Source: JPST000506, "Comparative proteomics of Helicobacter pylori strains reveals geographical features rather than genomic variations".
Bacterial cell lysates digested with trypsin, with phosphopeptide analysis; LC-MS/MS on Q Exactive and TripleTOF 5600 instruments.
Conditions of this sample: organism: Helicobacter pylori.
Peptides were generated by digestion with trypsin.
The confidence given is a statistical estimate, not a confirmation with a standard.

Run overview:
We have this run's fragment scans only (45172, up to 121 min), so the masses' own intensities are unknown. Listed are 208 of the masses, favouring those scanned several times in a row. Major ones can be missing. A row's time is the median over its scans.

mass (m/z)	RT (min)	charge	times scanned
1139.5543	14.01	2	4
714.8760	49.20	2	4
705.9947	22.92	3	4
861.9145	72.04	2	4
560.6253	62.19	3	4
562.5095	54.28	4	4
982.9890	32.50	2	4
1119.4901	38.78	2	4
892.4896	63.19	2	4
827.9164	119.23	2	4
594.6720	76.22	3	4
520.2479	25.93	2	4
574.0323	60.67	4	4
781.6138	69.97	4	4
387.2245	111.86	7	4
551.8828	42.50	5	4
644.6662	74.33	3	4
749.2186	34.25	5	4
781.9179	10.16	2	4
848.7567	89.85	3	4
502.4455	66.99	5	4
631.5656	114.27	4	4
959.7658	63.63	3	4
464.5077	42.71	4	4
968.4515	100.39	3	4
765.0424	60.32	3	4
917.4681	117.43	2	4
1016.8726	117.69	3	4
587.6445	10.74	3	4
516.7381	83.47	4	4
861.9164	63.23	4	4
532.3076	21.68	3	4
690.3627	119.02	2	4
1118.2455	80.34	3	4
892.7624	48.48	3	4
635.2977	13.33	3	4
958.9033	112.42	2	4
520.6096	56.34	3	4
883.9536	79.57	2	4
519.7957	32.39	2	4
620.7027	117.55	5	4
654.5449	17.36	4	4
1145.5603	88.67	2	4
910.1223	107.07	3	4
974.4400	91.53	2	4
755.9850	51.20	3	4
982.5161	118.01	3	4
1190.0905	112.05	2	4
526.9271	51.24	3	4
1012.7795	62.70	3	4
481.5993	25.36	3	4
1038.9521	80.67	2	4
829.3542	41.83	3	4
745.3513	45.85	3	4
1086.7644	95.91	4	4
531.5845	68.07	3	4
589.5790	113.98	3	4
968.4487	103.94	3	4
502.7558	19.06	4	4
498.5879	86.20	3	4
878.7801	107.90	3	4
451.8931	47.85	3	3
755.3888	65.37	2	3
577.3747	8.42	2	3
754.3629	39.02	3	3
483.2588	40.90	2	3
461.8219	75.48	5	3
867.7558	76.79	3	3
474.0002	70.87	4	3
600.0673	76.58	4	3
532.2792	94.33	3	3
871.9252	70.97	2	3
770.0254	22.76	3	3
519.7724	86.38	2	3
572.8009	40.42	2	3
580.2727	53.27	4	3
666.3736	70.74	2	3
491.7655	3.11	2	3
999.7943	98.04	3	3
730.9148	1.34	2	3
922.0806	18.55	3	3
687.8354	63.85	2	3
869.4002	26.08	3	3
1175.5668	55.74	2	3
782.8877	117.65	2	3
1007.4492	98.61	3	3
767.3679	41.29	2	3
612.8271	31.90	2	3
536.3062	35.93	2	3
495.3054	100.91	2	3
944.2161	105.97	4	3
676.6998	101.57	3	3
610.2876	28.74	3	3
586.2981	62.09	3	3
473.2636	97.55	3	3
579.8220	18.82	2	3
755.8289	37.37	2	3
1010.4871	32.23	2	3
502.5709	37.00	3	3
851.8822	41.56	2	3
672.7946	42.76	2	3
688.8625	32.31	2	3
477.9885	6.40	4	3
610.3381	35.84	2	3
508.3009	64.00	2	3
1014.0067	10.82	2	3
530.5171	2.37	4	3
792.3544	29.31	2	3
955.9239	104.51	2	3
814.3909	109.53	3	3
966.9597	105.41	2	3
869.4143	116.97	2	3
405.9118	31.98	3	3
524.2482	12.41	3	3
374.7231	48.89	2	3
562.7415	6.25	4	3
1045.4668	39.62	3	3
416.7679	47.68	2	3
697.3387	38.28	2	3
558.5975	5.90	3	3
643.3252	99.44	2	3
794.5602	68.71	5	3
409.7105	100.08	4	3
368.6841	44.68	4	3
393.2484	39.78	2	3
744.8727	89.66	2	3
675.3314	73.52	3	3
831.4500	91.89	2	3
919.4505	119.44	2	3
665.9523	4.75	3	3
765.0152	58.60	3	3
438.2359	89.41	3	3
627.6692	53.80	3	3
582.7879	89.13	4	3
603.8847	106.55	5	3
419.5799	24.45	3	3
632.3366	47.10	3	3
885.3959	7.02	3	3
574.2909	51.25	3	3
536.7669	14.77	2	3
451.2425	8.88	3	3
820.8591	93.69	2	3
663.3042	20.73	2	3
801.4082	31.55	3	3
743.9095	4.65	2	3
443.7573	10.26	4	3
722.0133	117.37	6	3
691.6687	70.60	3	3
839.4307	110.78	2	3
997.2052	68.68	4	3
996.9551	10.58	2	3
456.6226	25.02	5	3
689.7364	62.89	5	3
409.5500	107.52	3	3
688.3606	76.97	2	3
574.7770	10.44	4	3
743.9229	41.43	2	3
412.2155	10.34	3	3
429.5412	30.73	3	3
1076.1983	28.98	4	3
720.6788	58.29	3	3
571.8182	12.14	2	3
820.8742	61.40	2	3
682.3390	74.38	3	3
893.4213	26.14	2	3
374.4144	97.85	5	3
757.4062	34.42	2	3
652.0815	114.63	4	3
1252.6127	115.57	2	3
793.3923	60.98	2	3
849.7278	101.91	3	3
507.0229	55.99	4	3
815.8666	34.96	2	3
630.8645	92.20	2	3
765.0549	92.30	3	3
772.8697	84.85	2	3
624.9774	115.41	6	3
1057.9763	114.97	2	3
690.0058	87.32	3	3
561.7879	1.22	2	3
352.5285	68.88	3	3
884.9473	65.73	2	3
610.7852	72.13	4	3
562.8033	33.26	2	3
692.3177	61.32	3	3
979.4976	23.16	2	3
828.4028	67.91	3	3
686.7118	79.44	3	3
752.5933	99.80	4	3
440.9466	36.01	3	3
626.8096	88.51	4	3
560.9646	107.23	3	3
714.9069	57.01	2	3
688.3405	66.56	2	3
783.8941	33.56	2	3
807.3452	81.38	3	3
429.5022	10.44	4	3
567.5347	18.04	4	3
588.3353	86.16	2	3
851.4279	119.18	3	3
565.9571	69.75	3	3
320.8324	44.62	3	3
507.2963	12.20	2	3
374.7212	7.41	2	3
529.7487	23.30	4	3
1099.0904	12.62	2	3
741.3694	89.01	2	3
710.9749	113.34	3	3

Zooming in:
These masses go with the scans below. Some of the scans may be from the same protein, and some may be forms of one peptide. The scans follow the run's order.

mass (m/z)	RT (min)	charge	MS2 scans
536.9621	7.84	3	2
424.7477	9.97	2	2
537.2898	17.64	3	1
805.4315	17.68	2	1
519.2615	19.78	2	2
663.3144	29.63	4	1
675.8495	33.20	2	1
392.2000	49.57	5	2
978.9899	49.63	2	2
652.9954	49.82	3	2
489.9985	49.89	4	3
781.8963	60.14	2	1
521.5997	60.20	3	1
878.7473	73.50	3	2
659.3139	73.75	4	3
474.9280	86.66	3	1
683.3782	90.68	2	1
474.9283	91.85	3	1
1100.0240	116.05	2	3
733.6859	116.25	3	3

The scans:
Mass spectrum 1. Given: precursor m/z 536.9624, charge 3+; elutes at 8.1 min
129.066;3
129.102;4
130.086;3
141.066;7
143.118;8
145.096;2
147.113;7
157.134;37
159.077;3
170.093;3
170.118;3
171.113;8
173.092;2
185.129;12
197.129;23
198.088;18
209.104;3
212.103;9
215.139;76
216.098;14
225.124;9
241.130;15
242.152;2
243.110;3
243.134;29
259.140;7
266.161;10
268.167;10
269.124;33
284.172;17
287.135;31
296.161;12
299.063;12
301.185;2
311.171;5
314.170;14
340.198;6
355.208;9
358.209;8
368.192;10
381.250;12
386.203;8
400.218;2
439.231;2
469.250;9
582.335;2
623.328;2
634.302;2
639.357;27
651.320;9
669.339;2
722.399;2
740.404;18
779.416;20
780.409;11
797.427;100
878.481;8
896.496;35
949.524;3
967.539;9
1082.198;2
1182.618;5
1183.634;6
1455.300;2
Candidate: ELAIGGTAVGTGLNAHK
Certainty: very strong
From: Fumarate hydratase class II (fumC, O25883)
Explained peaks: 147.113 y1 | 284.172 y2 | 355.208 y3 | 469.250 y4 | 582.335 y5 | 639.357 y6 | 740.404 y7 | 797.427 y8 | 896.496 y9 | 967.539 y10 | 1182.618 y13 | 243.134 b2 | 314.170 b3 | 129.102 y1-H2O | 130.086 y1-NH3 | 266.161 y2-H2O | 722.399 y7-H2O | 779.416 y8-H2O | 780.409 y8-NH3 | 878.481 y9-H2O | 949.524 y10-H2O | 225.124 b2-H2O | 296.161 b3-H2O | 215.139 a2 | 141.066 internal GT-H2O | 143.118 internal IG-CO | 145.096 internal TA-CO | 157.134 internal LA-CO | 159.077 internal GT | 171.113 internal IG | 173.092 internal TA | 185.129 internal LA | 198.088 internal GGT-H2O | 209.104 internal AH | 216.098 internal GGT | 242.152 internal AIG | 287.135 internal GGTA | 386.203 internal TGLN

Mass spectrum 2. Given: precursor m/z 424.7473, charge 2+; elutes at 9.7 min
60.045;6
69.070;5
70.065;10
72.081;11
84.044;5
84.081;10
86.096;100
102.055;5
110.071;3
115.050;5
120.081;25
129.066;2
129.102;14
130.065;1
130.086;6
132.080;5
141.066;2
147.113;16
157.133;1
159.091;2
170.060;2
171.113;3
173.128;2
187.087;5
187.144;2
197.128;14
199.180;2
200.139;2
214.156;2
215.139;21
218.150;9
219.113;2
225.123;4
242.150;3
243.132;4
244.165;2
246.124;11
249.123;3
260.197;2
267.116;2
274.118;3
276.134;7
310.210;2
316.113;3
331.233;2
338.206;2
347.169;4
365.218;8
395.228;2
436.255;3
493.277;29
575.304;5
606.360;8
Candidate: ELIGAFAK
Certainty: very strong
From: Fumarate hydratase class II (fumC, O25883)
Explained peaks: 147.113 y1 | 218.150 y2 | 365.218 y3 | 436.255 y4 | 493.277 y5 | 606.360 y6 | 243.132 b2 | 129.102 y1-H2O | 130.086 y1-NH3 | 200.139 y2-H2O | 225.123 b2-H2O | 338.206 b3-H2O | 395.228 b4-H2O | 102.055 a1 | 215.139 a2 | 129.066 internal GA | 171.113 internal IG | 219.113 internal AF | 242.150 internal IGA | 276.134 internal GAF | 347.169 internal GAFA | 84.044 immonium E-H2O | 84.081 immonium K-NH3 | 86.096 immonium L/I | 120.081 immonium F

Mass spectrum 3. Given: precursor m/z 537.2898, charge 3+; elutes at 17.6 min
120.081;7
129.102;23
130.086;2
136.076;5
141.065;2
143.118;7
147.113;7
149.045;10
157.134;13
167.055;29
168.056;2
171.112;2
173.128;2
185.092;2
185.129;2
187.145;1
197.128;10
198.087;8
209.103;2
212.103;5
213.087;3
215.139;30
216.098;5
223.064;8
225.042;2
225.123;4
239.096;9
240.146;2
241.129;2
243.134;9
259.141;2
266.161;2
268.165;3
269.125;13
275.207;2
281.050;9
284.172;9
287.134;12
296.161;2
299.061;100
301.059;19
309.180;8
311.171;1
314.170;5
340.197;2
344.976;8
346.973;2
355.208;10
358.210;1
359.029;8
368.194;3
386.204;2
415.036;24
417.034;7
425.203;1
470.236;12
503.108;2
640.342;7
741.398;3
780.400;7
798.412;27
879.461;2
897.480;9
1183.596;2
Against scan 1, the neutral mass is about 0.98 Da heavier. Recurring here: scan 1's b2, b3, y1, y2 and y3. Moved by the same mass: that scan's y4 to 470.236, y6 to 640.342, y8 to 798.412, y9 to 897.480.
Candidate: ELAIGGTAVGTGLN[+0.9840]AHK
Certainty: very strong
From: Fumarate hydratase class II (fumC, O25883)
Explained peaks: 147.113 y1 | 284.172 y2 | 355.208 y3 | 470.236 y4 | 640.342 y6 | 798.412 y8 | 897.480 y9 | 243.134 b2 | 314.170 b3 | 129.102 y1-H2O | 130.086 y1-NH3 | 266.161 y2-H2O | 780.400 y8-H2O | 879.461 y9-H2O | 225.123 b2-H2O | 296.161 b3-H2O | 215.139 a2 | 198.087 internal GGT-H2O | 216.098 internal GGT | 287.134 internal GGTA

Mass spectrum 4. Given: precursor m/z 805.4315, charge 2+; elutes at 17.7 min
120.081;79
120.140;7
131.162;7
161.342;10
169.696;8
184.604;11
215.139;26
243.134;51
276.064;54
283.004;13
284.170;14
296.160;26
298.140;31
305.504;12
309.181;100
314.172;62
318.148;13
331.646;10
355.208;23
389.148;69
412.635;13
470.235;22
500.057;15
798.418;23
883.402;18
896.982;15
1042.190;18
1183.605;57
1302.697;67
Same neutral mass as scan 3, at another charge and at about the same time. Shared peaks include that scan's b2, b3, y2, y3 and y4.
Candidate: ELAIGGTAVGTGLN[+0.9840]AHK
Certainty: strong
From: Fumarate hydratase class II (fumC, O25883)
Explained peaks: 284.170 y2 | 355.208 y3 | 470.235 y4 | 1183.605 y13 | 243.134 b2 | 314.172 b3 | 296.160 b3-H2O | 215.139 a2

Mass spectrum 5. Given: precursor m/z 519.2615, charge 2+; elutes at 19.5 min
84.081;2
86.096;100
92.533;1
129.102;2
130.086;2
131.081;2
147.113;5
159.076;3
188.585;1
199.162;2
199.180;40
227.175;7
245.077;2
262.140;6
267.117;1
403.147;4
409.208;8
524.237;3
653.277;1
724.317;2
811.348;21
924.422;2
Candidate: LLSAEDFDK
Certainty: very strong
From: Fumarate hydratase class II (fumC, O25883)
Explained peaks: 147.113 y1 | 262.140 y2 | 409.208 y3 | 524.237 y4 | 653.277 y5 | 724.317 y6 | 811.348 y7 | 924.422 y8 | 227.175 b2 | 129.102 y1-H2O | 130.086 y1-NH3 | 199.180 a2 | 131.081 internal SA-CO | 159.076 internal SA | 245.077 internal ED | 403.147 internal SAED | 84.081 immonium K-NH3 | 86.096 immonium L/I

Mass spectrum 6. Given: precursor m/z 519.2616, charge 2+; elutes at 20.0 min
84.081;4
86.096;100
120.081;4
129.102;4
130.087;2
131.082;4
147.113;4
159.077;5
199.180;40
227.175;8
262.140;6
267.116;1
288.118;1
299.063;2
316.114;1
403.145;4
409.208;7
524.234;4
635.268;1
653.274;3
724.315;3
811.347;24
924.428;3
Same precursor as scan 5. The peaks in common include that scan's y1, y2, y3, y4, y5, y6, y7 and y8.
Candidate: LLSAEDFDK
Certainty: very strong
From: Fumarate hydratase class II (fumC, O25883)
Explained peaks: 147.113 y1 | 262.140 y2 | 409.208 y3 | 524.234 y4 | 653.274 y5 | 724.315 y6 | 811.347 y7 | 924.428 y8 | 227.175 b2 | 129.102 y1-H2O | 130.087 y1-NH3 | 635.268 y5-H2O | 199.180 a2 | 131.082 internal SA-CO | 159.077 internal SA | 288.118 internal SAE | 316.114 internal AED | 403.145 internal SAED | 84.081 immonium K-NH3 | 86.096 immonium L/I | 120.081 immonium F

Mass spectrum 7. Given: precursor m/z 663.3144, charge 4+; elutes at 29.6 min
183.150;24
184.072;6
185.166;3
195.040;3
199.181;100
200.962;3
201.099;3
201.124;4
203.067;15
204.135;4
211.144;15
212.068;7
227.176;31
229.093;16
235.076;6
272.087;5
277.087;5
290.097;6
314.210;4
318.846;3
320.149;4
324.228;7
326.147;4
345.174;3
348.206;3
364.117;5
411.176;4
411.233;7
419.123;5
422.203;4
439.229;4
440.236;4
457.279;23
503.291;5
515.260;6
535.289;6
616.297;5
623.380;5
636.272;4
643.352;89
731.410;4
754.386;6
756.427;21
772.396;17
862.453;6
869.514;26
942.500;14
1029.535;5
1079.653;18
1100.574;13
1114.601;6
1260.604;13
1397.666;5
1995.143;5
Candidate: LLSDSM[+15.9949]ESFNIHC[+57.0215]ASGIEPNREK
Certainty: strong
From: Fumarate hydratase class II (fumC, O25883)
Explained peaks: 643.352 y5 | 772.396 y6 | 942.500 y8 | 1029.535 y9 | 1100.574 y10 | 1260.604 y11 | 1397.666 y12 | 227.176 b2 | 314.210 b3 | 754.386 y6-H2O | 199.181 a2 | 201.124 internal LS | 203.067 internal SD | 235.076 internal SM[+15.9949] | 272.087 internal SDS-H2O | 277.087 internal M[+15.9949]E | 290.097 internal SDS | 364.117 internal SM[+15.9949]E
Probably mixed in: IPIHMIDTINR, 2+, precursor 661.87. Ions: 211.144 b2 | 324.228 b3 | 503.291 y4 | 731.410 y6 | 862.453 y7

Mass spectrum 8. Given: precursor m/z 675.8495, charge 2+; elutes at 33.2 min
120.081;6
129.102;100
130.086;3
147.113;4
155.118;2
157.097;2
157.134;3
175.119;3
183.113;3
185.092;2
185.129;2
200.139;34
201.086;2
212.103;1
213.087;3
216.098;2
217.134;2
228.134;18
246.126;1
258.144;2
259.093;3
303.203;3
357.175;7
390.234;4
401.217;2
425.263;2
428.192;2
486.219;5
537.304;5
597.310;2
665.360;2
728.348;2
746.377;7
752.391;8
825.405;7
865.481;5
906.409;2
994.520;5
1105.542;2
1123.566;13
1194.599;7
Candidate: [+57.0215]-VAEELSQFSGVK
Certainty: strong
From: Fumarate hydratase class II (fumC, O25883)
Explained peaks: 147.113 y1 | 303.203 y3 | 390.234 y4 | 537.304 y5 | 665.360 y6 | 752.391 y7 | 865.481 y8 | 994.520 y9 | 1123.566 y10 | 1194.599 y11 | 157.097 b1 | 228.134 b2 | 357.175 b3 | 486.219 b4 | 130.086 y1-NH3 | 1105.542 y10-H2O | 129.102 a1 | 200.139 a2 | 201.086 internal AE | 216.098 internal SQ | 259.093 internal EE | 120.081 immonium F

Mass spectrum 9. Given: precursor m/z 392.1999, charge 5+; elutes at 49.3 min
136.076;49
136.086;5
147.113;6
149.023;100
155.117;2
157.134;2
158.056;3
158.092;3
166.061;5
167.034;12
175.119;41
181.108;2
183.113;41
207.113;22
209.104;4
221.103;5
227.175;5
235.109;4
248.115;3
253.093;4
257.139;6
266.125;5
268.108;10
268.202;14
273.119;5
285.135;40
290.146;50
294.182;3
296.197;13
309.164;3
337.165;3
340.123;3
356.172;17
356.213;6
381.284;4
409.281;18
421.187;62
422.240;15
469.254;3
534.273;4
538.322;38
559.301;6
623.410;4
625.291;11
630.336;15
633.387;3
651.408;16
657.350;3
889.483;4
Candidate: FHALTSHDAIAYAHGAFK
Certainty: very strong
From: Fumarate hydratase class II (fumC, O25883)
Explained peaks: 147.113 y1 | 294.182 y2 | 183.113 y3++ | 422.240 y4 | 559.301 y5 | 630.336 y6 | 285.135 b2 | 356.172 b3 | 469.254 b4 | 257.139 a2 | 266.125 internal AHG | 337.165 internal AHGA | 340.123 internal SHD | 136.076 immonium Y

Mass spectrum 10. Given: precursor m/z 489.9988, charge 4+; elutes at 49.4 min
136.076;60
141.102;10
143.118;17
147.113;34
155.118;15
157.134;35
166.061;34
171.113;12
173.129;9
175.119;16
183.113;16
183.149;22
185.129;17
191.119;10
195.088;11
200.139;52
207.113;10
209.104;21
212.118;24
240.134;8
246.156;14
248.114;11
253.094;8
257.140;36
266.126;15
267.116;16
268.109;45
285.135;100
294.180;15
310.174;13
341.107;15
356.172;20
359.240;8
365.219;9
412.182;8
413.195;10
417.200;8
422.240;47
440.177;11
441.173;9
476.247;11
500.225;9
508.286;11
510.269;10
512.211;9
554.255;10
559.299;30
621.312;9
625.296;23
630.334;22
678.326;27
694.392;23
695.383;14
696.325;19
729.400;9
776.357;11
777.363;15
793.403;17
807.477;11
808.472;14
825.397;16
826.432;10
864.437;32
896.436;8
Same neutral mass as scan 9, in a different charge state and at about the same time. Shared peaks include scan 9's b2, b3, y1, y2, y3++, y4, y5 and y6.
Candidate: FHALTSHDAIAYAHGAFK
Certainty: very strong
From: Fumarate hydratase class II (fumC, O25883)
Explained peaks: 147.113 y1 | 294.180 y2 | 365.219 y3 | 183.113 y3++ | 422.240 y4 | 559.299 y5 | 630.334 y6 | 793.403 y7 | 864.437 y8 | 285.135 b2 | 356.172 b3 | 257.140 a2 | 266.126 internal AHG | 413.195 internal HGAF | 441.173 internal TSHD | 136.076 immonium Y

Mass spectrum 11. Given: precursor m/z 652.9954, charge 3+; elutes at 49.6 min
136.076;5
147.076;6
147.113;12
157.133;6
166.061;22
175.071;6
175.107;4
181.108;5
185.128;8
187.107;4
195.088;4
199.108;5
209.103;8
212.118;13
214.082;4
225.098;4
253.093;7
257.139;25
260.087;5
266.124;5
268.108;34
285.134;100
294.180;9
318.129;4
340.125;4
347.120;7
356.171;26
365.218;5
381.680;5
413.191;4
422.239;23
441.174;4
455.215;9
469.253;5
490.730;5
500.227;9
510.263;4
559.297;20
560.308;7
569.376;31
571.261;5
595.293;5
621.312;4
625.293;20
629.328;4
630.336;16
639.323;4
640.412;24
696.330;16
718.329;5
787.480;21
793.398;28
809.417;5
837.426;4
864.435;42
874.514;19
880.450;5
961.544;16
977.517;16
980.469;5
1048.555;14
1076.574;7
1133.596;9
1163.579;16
Same neutral mass as scan 9, in a different charge state and at about the same time. Shared peaks include scan 9's b2, b3, b4, y1, y2, y4, y5 and y6.
Candidate: FHALTSHDAIAYAHGAFK
Certainty: very strong
From: Fumarate hydratase class II (fumC, O25883)
Explained peaks: 147.113 y1 | 294.180 y2 | 365.218 y3 | 422.239 y4 | 559.297 y5 | 630.336 y6 | 793.398 y7 | 864.435 y8 | 977.517 y9 | 1048.555 y10 | 1163.579 y11 | 285.134 b2 | 356.171 b3 | 469.253 b4 | 455.215 b8++ | 490.730 b9++ | 639.323 b6-H2O | 257.139 a2 | 157.133 internal AL-CO | 181.108 internal HA-CO | 185.128 internal AL | 195.088 internal HG | 209.103 internal HA | 225.098 internal SH | 253.093 internal HD | 266.124 internal AHG | 340.125 internal SHD | 413.191 internal HGAF | 441.174 internal TSHD | 136.076 immonium Y

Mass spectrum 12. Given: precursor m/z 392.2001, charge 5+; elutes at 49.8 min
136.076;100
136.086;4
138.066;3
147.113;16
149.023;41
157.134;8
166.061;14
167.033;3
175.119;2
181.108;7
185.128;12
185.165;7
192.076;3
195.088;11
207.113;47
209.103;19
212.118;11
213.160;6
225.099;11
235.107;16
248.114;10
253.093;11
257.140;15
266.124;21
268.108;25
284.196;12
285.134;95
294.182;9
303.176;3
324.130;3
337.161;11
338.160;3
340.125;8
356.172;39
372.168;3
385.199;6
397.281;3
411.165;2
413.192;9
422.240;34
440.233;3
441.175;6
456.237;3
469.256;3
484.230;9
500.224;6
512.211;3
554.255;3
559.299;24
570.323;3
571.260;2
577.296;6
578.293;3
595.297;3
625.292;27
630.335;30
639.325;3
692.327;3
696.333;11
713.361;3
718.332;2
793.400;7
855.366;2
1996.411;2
Same neutral mass as scan 11, at another charge and at about the same time. The peaks in common include that scan's b3, b4, y1, y2, y4, y5, y6 and y7.
Candidate: FHALTSHDAIAYAHGAFK
Certainty: very strong
From: Fumarate hydratase class II (fumC, O25883)
Explained peaks: 147.113 y1 | 294.182 y2 | 422.240 y4 | 559.299 y5 | 630.335 y6 | 793.400 y7 | 285.134 b2 | 356.172 b3 | 469.256 b4 | 338.160 b3-H2O | 639.325 b6-H2O | 257.140 a2 | 157.134 internal AL-CO | 181.108 internal HA-CO | 185.128 internal AL | 195.088 internal HG | 207.113 internal AY-CO | 209.103 internal HA | 225.099 internal SH | 235.107 internal AY | 253.093 internal HD | 266.124 internal AHG | 324.130 internal HDA | 337.161 internal AHGA | 340.125 internal SHD | 372.168 internal YAH | 411.165 internal SHDA | 413.192 internal HGAF | 441.175 internal TSHD | 136.076 immonium Y

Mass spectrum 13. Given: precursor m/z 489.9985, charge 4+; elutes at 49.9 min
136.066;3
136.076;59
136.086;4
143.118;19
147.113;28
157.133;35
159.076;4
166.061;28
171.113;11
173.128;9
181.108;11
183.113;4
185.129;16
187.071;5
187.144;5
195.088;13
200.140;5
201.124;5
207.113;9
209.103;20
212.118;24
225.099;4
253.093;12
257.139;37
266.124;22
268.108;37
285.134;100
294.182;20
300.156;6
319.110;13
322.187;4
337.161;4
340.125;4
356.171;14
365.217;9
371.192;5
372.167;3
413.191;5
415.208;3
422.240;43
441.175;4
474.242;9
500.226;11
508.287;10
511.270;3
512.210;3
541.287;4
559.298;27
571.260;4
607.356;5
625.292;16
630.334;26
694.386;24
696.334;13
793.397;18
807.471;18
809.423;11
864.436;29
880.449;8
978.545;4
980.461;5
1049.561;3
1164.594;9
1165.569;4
Same neutral mass as scan 11, at another charge and at about the same time. The peaks in common include that scan's y1, y2, y3, y4, y5, y6, y7 and y8.
Candidate: FHALTSHDAIAYAHGAFK
Certainty: very strong
From: Fumarate hydratase class II (fumC, O25883)
Explained peaks: 147.113 y1 | 294.182 y2 | 365.217 y3 | 183.113 y3++ | 422.240 y4 | 559.298 y5 | 630.334 y6 | 793.397 y7 | 864.436 y8 | 285.134 b2 | 356.171 b3 | 980.461 b9 | 257.139 a2 | 157.133 internal AL-CO | 159.076 internal DA-CO | 181.108 internal HA-CO | 185.129 internal AL | 187.071 internal DA | 195.088 internal HG | 209.103 internal HA | 225.099 internal SH | 253.093 internal HD | 266.124 internal AHG | 300.156 internal DAI | 322.187 internal HAL | 337.161 internal AHGA | 340.125 internal SHD | 371.192 internal DAIA | 372.167 internal YAH | 413.191 internal HGAF | 441.175 internal TSHD | 136.076 immonium Y

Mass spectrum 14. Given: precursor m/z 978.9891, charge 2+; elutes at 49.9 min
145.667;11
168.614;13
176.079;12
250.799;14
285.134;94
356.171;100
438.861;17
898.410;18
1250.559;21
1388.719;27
Candidate: FHALTSHDAIAYAHGAFK
Certainty: weak
From: Fumarate hydratase class II (fumC, O25883), if the peptide is right
Explained peaks: 285.134 b2 | 356.171 b3

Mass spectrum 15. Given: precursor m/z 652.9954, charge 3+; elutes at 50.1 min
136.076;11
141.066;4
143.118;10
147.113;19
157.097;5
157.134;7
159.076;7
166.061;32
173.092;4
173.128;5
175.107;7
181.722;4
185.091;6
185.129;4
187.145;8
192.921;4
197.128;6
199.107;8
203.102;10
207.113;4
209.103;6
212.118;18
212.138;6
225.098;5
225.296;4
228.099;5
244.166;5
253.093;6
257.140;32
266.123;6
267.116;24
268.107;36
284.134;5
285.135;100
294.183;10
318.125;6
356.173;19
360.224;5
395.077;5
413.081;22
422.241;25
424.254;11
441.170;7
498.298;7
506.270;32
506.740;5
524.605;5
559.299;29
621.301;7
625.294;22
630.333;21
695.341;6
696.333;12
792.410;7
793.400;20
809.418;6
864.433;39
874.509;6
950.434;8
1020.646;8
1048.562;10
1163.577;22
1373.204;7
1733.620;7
The same precursor as scan 11. Recurring here: that scan's y2, y4, y5, y6, y7, y8, y10 and y11.
Candidate: FHALTSHDAIAYAHGAFK
Certainty: very strong
From: Fumarate hydratase class II (fumC, O25883)
Explained peaks: 147.113 y1 | 294.183 y2 | 422.241 y4 | 559.299 y5 | 630.333 y6 | 793.400 y7 | 864.433 y8 | 1048.562 y10 | 1163.577 y11 | 285.135 b2 | 356.173 b3 | 792.410 y15-H2O++ | 257.140 a2 | 157.134 internal AL-CO | 185.129 internal AL | 209.103 internal HA | 225.098 internal SH | 253.093 internal HD | 266.123 internal AHG | 441.170 internal TSHD | 136.076 immonium Y

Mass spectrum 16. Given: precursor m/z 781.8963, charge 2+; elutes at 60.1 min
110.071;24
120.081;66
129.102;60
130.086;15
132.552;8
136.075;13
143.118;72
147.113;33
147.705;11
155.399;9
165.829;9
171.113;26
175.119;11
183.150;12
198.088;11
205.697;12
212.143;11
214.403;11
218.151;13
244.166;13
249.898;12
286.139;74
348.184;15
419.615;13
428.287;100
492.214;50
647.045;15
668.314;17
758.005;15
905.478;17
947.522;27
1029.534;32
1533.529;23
Candidate: AVDFTSTEFHPLAK
Certainty: strong
From: Diacylglycerol kinase (dgkA, A0A2R4LAY6)
Explained peaks: 147.113 y1 | 218.151 y2 | 428.287 y4 | 1029.534 y9 | 171.113 b2 | 286.139 b3 | 129.102 y1-H2O | 130.086 y1-NH3 | 143.118 a2 | 110.071 immonium H | 120.081 immonium F

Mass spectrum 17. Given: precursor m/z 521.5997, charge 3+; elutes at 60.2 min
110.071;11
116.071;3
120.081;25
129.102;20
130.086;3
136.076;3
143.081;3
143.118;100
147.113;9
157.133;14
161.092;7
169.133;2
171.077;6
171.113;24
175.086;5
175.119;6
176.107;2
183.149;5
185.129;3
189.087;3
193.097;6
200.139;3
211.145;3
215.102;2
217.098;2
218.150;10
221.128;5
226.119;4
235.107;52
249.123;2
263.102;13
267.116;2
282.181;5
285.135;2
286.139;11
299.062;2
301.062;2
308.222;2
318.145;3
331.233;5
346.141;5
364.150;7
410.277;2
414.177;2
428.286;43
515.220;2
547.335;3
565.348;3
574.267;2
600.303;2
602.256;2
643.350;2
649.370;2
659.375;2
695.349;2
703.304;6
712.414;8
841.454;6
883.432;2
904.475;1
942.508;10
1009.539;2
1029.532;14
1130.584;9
Same neutral mass as scan 16, at another charge and at about the same time. The peaks in common include that scan's b2, b3, y1, y2, y4 and y9.
Candidate: AVDFTSTEFHPLAK
Certainty: very strong
From: Diacylglycerol kinase (dgkA, A0A2R4LAY6)
Explained peaks: 147.113 y1 | 218.150 y2 | 331.233 y3 | 428.286 y4 | 565.348 y5 | 712.414 y6 | 841.454 y7 | 942.508 y8 | 1029.532 y9 | 1130.584 y10 | 171.113 b2 | 286.139 b3 | 129.102 y1-H2O | 130.086 y1-NH3 | 200.139 y2-H2O | 410.277 y4-H2O | 143.118 a2 | 157.133 internal LA-CO | 161.092 internal TS-CO | 171.077 internal TS-H2O | 183.149 internal PL-CO | 185.129 internal LA | 189.087 internal TS | 211.145 internal PL | 215.102 internal VD | 221.128 internal FT-CO | 235.107 internal DF-CO | 249.123 internal FT | 263.102 internal DF | 282.181 internal PLA | 285.135 internal FH | 346.141 internal DFT-H2O | 364.150 internal DFT | 414.177 internal EFH | 110.071 immonium H | 120.081 immonium F

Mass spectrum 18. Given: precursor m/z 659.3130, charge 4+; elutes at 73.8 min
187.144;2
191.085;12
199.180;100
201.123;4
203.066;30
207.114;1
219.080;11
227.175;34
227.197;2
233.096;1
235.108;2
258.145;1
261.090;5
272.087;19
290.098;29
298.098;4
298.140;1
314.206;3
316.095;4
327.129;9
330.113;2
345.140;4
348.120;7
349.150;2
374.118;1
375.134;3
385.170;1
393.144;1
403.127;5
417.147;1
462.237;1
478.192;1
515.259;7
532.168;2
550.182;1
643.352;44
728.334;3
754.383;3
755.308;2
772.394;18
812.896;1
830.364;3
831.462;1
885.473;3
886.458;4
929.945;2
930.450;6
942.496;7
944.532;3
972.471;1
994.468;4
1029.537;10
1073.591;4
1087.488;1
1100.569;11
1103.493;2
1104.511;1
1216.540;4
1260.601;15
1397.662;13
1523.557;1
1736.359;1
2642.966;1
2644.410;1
Against scan 7, this peptide measures about 16.01 Da lighter. The peaks in common include that scan's b3, y5, y6, y8, y9, y10, y11 and y12.
Candidate: LLSDSMESFNIHC[+57.0215]ASGIEPNREK
Certainty: very strong
From: Fumarate hydratase class II (fumC, O25883)
Explained peaks: 643.352 y5 | 772.394 y6 | 885.473 y7 | 942.496 y8 | 1029.537 y9 | 1100.569 y10 | 1260.601 y11 | 1397.662 y12 | 812.896 y14++ | 929.945 y16++ | 994.468 y17++ | 227.175 b2 | 314.206 b3 | 258.145 y2-H2O | 754.383 y6-H2O | 199.180 a2 | 191.085 internal SM-CO | 201.123 internal LS | 203.066 internal SD | 207.114 internal SF-CO | 219.080 internal SM | 233.096 internal ME-CO | 235.108 internal SF | 261.090 internal ME | 272.087 internal SDS-H2O | 290.098 internal SDS | 298.098 internal HC[+57.0215] | 330.113 internal SME-H2O | 348.120 internal SME | 349.150 internal SFN | 462.237 internal SFNI | 478.192 internal ESFN

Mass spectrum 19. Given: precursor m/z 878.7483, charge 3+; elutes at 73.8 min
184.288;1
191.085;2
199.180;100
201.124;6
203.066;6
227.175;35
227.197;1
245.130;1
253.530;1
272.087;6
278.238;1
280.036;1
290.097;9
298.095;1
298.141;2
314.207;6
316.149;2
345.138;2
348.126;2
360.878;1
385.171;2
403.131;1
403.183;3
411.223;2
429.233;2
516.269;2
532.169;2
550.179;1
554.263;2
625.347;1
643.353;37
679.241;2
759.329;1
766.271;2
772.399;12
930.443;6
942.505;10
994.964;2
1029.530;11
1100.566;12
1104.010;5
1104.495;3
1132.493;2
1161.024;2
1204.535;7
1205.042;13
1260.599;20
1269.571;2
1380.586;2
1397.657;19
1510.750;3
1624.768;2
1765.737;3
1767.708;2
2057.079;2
Same neutral mass as scan 18, in a different charge state and at about the same time. Shared peaks include scan 18's b3, y5, y6, y8, y9, y10, y11 and y12.
Candidate: LLSDSMESFNIHC[+57.0215]ASGIEPNREK
Certainty: very strong
From: Fumarate hydratase class II (fumC, O25883)
Explained peaks: 643.353 y5 | 772.399 y6 | 942.505 y8 | 1029.530 y9 | 1100.566 y10 | 1260.599 y11 | 1397.657 y12 | 1510.750 y13 | 1624.768 y14 | 1161.024 y20++ | 1204.535 y21++ | 227.175 b2 | 314.207 b3 | 429.233 b4 | 516.269 b5 | 625.347 y5-H2O | 411.223 b4-H2O | 759.329 b13-NH3++ | 199.180 a2 | 201.124 internal LS | 203.066 internal SD | 272.087 internal SDS-H2O | 290.097 internal SDS | 298.095 internal HC[+57.0215] | 298.141 internal LSD-H2O | 316.149 internal LSD | 348.126 internal SME | 403.183 internal LSDS | 1205.042 y21++ M+1

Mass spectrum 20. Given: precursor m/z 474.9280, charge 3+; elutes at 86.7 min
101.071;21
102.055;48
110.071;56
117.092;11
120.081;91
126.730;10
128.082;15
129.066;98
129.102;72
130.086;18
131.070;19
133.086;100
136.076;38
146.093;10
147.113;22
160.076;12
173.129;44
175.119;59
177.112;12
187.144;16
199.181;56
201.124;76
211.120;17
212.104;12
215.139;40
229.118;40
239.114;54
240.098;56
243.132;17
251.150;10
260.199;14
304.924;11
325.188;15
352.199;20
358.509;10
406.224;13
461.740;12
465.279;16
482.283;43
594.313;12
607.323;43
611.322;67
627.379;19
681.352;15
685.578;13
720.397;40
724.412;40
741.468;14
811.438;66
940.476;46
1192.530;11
Candidate: QQILESLEH[+57.0215]LR
Certainty: moderate
From: Fumarate hydratase class II (fumC, O25883), if the peptide is right
Explained peaks: 175.119 y1 | 482.283 y3 | 611.322 y4 | 724.412 y5 | 811.438 y6 | 406.224 y6++ | 940.476 y7 | 461.740 y7-H2O++ | 239.114 b2-H2O | 240.098 b2-NH3 | 352.199 b3-H2O | 465.279 b4-H2O | 681.352 b6-H2O | 101.071 a1 | 102.055 immonium E | 110.071 immonium H

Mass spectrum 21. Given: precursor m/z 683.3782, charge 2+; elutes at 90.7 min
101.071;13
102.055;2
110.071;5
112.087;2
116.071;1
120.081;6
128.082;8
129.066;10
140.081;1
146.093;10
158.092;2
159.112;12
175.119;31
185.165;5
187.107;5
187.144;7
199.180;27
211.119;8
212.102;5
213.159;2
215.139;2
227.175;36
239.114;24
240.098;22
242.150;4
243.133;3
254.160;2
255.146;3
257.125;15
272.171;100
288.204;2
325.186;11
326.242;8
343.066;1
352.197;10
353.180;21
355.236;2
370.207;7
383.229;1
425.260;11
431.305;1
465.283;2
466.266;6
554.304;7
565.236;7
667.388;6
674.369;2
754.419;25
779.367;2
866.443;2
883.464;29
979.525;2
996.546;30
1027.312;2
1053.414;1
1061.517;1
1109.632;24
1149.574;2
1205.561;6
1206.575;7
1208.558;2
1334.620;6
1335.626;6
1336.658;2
Candidate: QQILESLEHLR
Certainty: very strong
From: Fumarate hydratase class II (fumC, O25883)
Explained peaks: 175.119 y1 | 288.204 y2 | 425.260 y3 | 554.304 y4 | 667.388 y5 | 754.419 y6 | 883.464 y7 | 996.546 y8 | 1109.632 y9 | 257.125 b2 | 370.207 b3 | 158.092 y1-NH3 | 866.443 y7-NH3 | 979.525 y8-NH3 | 239.114 b2-H2O | 240.098 b2-NH3 | 352.197 b3-H2O | 353.180 b3-NH3 | 465.283 b4-H2O | 466.266 b4-NH3 | 1061.517 b9-NH3 | 101.071 a1 | 674.369 precursor-H2O++ | 199.180 internal IL-CO | 215.139 internal LE-CO | 227.175 internal IL | 242.150 internal QI | 243.133 internal LE | 355.236 internal QIL | 102.055 immonium E | 110.071 immonium H | 112.087 immonium R-NH3

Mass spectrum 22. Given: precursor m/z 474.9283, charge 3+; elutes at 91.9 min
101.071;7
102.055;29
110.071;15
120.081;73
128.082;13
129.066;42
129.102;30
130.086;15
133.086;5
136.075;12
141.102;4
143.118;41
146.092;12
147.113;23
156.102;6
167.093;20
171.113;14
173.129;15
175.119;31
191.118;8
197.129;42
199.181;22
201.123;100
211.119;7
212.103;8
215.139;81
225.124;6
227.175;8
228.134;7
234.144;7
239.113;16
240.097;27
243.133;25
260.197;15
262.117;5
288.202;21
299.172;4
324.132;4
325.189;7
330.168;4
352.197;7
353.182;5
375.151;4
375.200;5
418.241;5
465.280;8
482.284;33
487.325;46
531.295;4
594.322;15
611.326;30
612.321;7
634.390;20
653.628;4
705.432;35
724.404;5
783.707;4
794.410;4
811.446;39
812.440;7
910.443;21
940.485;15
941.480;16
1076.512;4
Against scan 21, this peptide measures about 57.02 Da heavier. Recurring here: scan 21's y1 and y2. Shifted by that mass: scan 21's y3 to 482.284, y4 to 611.326, y5 to 724.404, y6 to 811.446, y7 to 940.485.
Candidate: QQILESLEH[+57.0215]LR
Certainty: strong
From: Fumarate hydratase class II (fumC, O25883)
Explained peaks: 175.119 y1 | 288.202 y2 | 482.284 y3 | 611.326 y4 | 724.404 y5 | 811.446 y6 | 940.485 y7 | 812.440 b7 | 941.480 b8 | 794.410 y6-NH3 | 239.113 b2-H2O | 240.097 b2-NH3 | 352.197 b3-H2O | 353.182 b3-NH3 | 465.280 b4-H2O | 594.322 b5-H2O | 101.071 a1 | 330.168 internal LES | 102.055 immonium E | 110.071 immonium H

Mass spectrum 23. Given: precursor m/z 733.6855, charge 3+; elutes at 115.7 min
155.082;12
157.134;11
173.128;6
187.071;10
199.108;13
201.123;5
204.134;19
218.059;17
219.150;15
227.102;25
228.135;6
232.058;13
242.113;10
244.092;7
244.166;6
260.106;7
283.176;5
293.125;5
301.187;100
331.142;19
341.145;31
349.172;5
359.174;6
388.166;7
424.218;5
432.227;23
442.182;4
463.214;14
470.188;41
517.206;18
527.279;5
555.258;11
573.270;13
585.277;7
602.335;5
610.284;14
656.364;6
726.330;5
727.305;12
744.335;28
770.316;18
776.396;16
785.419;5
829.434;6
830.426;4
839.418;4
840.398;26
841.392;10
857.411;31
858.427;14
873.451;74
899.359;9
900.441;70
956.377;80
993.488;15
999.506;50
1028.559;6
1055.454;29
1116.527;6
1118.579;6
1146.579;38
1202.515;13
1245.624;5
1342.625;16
Candidate: C[+57.0215]GLGELNIPENEPGSSIMPGK
Certainty: very strong
From: Fumarate hydratase class II (fumC, O25883)
Explained peaks: 204.134 y2 | 301.187 y3 | 432.227 y4 | 776.396 y8 | 873.451 y9 | 1116.527 y11 | 1342.625 y13 | 218.059 b2 | 331.142 b3 | 388.166 b4 | 517.206 b5 | 744.335 b7 | 857.411 b8 | 283.176 y3-H2O | 726.330 b7-H2O | 727.305 b7-NH3 | 839.418 b8-H2O | 840.398 b8-NH3 | 228.135 internal GLG | 242.113 internal PGS | 341.145 internal PEN | 470.188 internal PENE | 573.270 internal PGSSIM

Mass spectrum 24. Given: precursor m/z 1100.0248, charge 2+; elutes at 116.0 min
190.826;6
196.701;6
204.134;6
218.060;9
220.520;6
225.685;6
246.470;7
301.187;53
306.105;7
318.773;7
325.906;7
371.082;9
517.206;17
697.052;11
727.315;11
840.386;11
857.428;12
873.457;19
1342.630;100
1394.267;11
Same neutral mass as scan 23, at another charge and at about the same time. Shared peaks include scan 23's b2, b5, b8, y2, y3, y9 and y13.
Candidate: C[+57.0215]GLGELNIPENEPGSSIMPGK
Certainty: strong
From: Fumarate hydratase class II (fumC, O25883)
Explained peaks: 204.134 y2 | 301.187 y3 | 873.457 y9 | 1342.630 y13 | 218.060 b2 | 517.206 b5 | 857.428 b8 | 727.315 b7-NH3 | 840.386 b8-NH3

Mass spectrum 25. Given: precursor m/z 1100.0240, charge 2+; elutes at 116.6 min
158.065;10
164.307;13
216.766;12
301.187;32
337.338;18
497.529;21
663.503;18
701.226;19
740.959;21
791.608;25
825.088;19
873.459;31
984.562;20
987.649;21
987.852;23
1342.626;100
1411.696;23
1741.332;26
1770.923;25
The same neutral mass as scan 23, in a different charge state. Shared peaks include scan 23's y3, y9 and y13.
Candidate: C[+57.0215]GLGELNIPENEPGSSIMPGK
Certainty: weak
From: Fumarate hydratase class II (fumC, O25883), if the peptide is right
Explained peaks: 301.187 y3 | 873.459 y9 | 1342.626 y13

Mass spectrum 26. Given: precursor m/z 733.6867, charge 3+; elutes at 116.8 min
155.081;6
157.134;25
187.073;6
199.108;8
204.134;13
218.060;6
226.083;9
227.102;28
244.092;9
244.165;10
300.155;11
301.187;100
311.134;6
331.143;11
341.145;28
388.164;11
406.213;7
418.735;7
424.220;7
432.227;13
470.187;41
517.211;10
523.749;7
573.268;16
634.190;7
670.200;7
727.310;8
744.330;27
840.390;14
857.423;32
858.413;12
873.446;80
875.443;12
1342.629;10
Same neutral mass as scan 24, in a different charge state. Recurring here: that scan's b2, b5, b8, y2, y3, y9 and y13.
Candidate: C[+57.0215]GLGELNIPENEPGSSIMPGK
Certainty: very strong
From: Fumarate hydratase class II (fumC, O25883)
Explained peaks: 204.134 y2 | 301.187 y3 | 432.227 y4 | 873.446 y9 | 1342.629 y13 | 218.060 b2 | 331.143 b3 | 388.164 b4 | 517.211 b5 | 744.330 b7 | 857.423 b8 | 727.310 b7-NH3 | 840.390 b8-NH3 | 155.081 internal PG | 187.073 internal GE | 199.108 internal PE-CO | 226.083 internal EN-H2O | 227.102 internal PE | 244.092 internal EN | 300.155 internal LGE | 341.145 internal PEN | 470.187 internal PENE | 573.268 internal PGSSIM

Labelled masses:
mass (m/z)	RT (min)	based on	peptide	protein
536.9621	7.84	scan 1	ELAIGGTAVGTGLNAHK	fumC
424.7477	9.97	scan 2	ELIGAFAK	fumC
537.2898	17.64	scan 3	ELAIGGTAVGTGLN[+0.9840]AHK	fumC
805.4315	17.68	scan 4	ELAIGGTAVGTGLN[+0.9840]AHK	fumC
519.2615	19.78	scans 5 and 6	LLSAEDFDK	fumC
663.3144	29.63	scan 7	LLSDSM[+15.9949]ESFNIHC[+57.0215]ASGIEPNREK	fumC
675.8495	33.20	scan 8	[+57.0215]-VAEELSQFSGVK	fumC
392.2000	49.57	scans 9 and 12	FHALTSHDAIAYAHGAFK	fumC
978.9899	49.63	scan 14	FHALTSHDAIAYAHGAFK (uncertain)	fumC, if the peptide is right
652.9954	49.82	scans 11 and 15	FHALTSHDAIAYAHGAFK	fumC
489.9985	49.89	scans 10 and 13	FHALTSHDAIAYAHGAFK	fumC
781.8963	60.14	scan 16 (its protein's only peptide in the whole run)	AVDFTSTEFHPLAK	dgkA (rests on one peptide)
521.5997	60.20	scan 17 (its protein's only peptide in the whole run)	AVDFTSTEFHPLAK	dgkA (rests on one peptide)
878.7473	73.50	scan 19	LLSDSMESFNIHC[+57.0215]ASGIEPNREK	fumC
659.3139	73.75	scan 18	LLSDSMESFNIHC[+57.0215]ASGIEPNREK	fumC
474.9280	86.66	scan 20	QQILESLEH[+57.0215]LR (uncertain)	fumC, if the peptide is right
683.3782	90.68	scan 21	QQILESLEHLR	fumC
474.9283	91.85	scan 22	QQILESLEH[+57.0215]LR	fumC
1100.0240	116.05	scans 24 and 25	C[+57.0215]GLGELNIPENEPGSSIMPGK	fumC
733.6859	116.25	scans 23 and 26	C[+57.0215]GLGELNIPENEPGSSIMPGK	fumC

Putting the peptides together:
- Scans 1, 2, 3, 4, 5, 6, 7, 8, 9, 10, 11, 12, 13, 15, 18, 19, 21, 22, 23, 24 and 26: 8 peptides of Fumarate hydratase class II (fumC, O25883). These scans cover residues 42-49, 212-239, 245-256, 264-281, 303-323, 374-396 and 443-451 of its 463 residues. Scans 14, 20 and 25 may belong here too.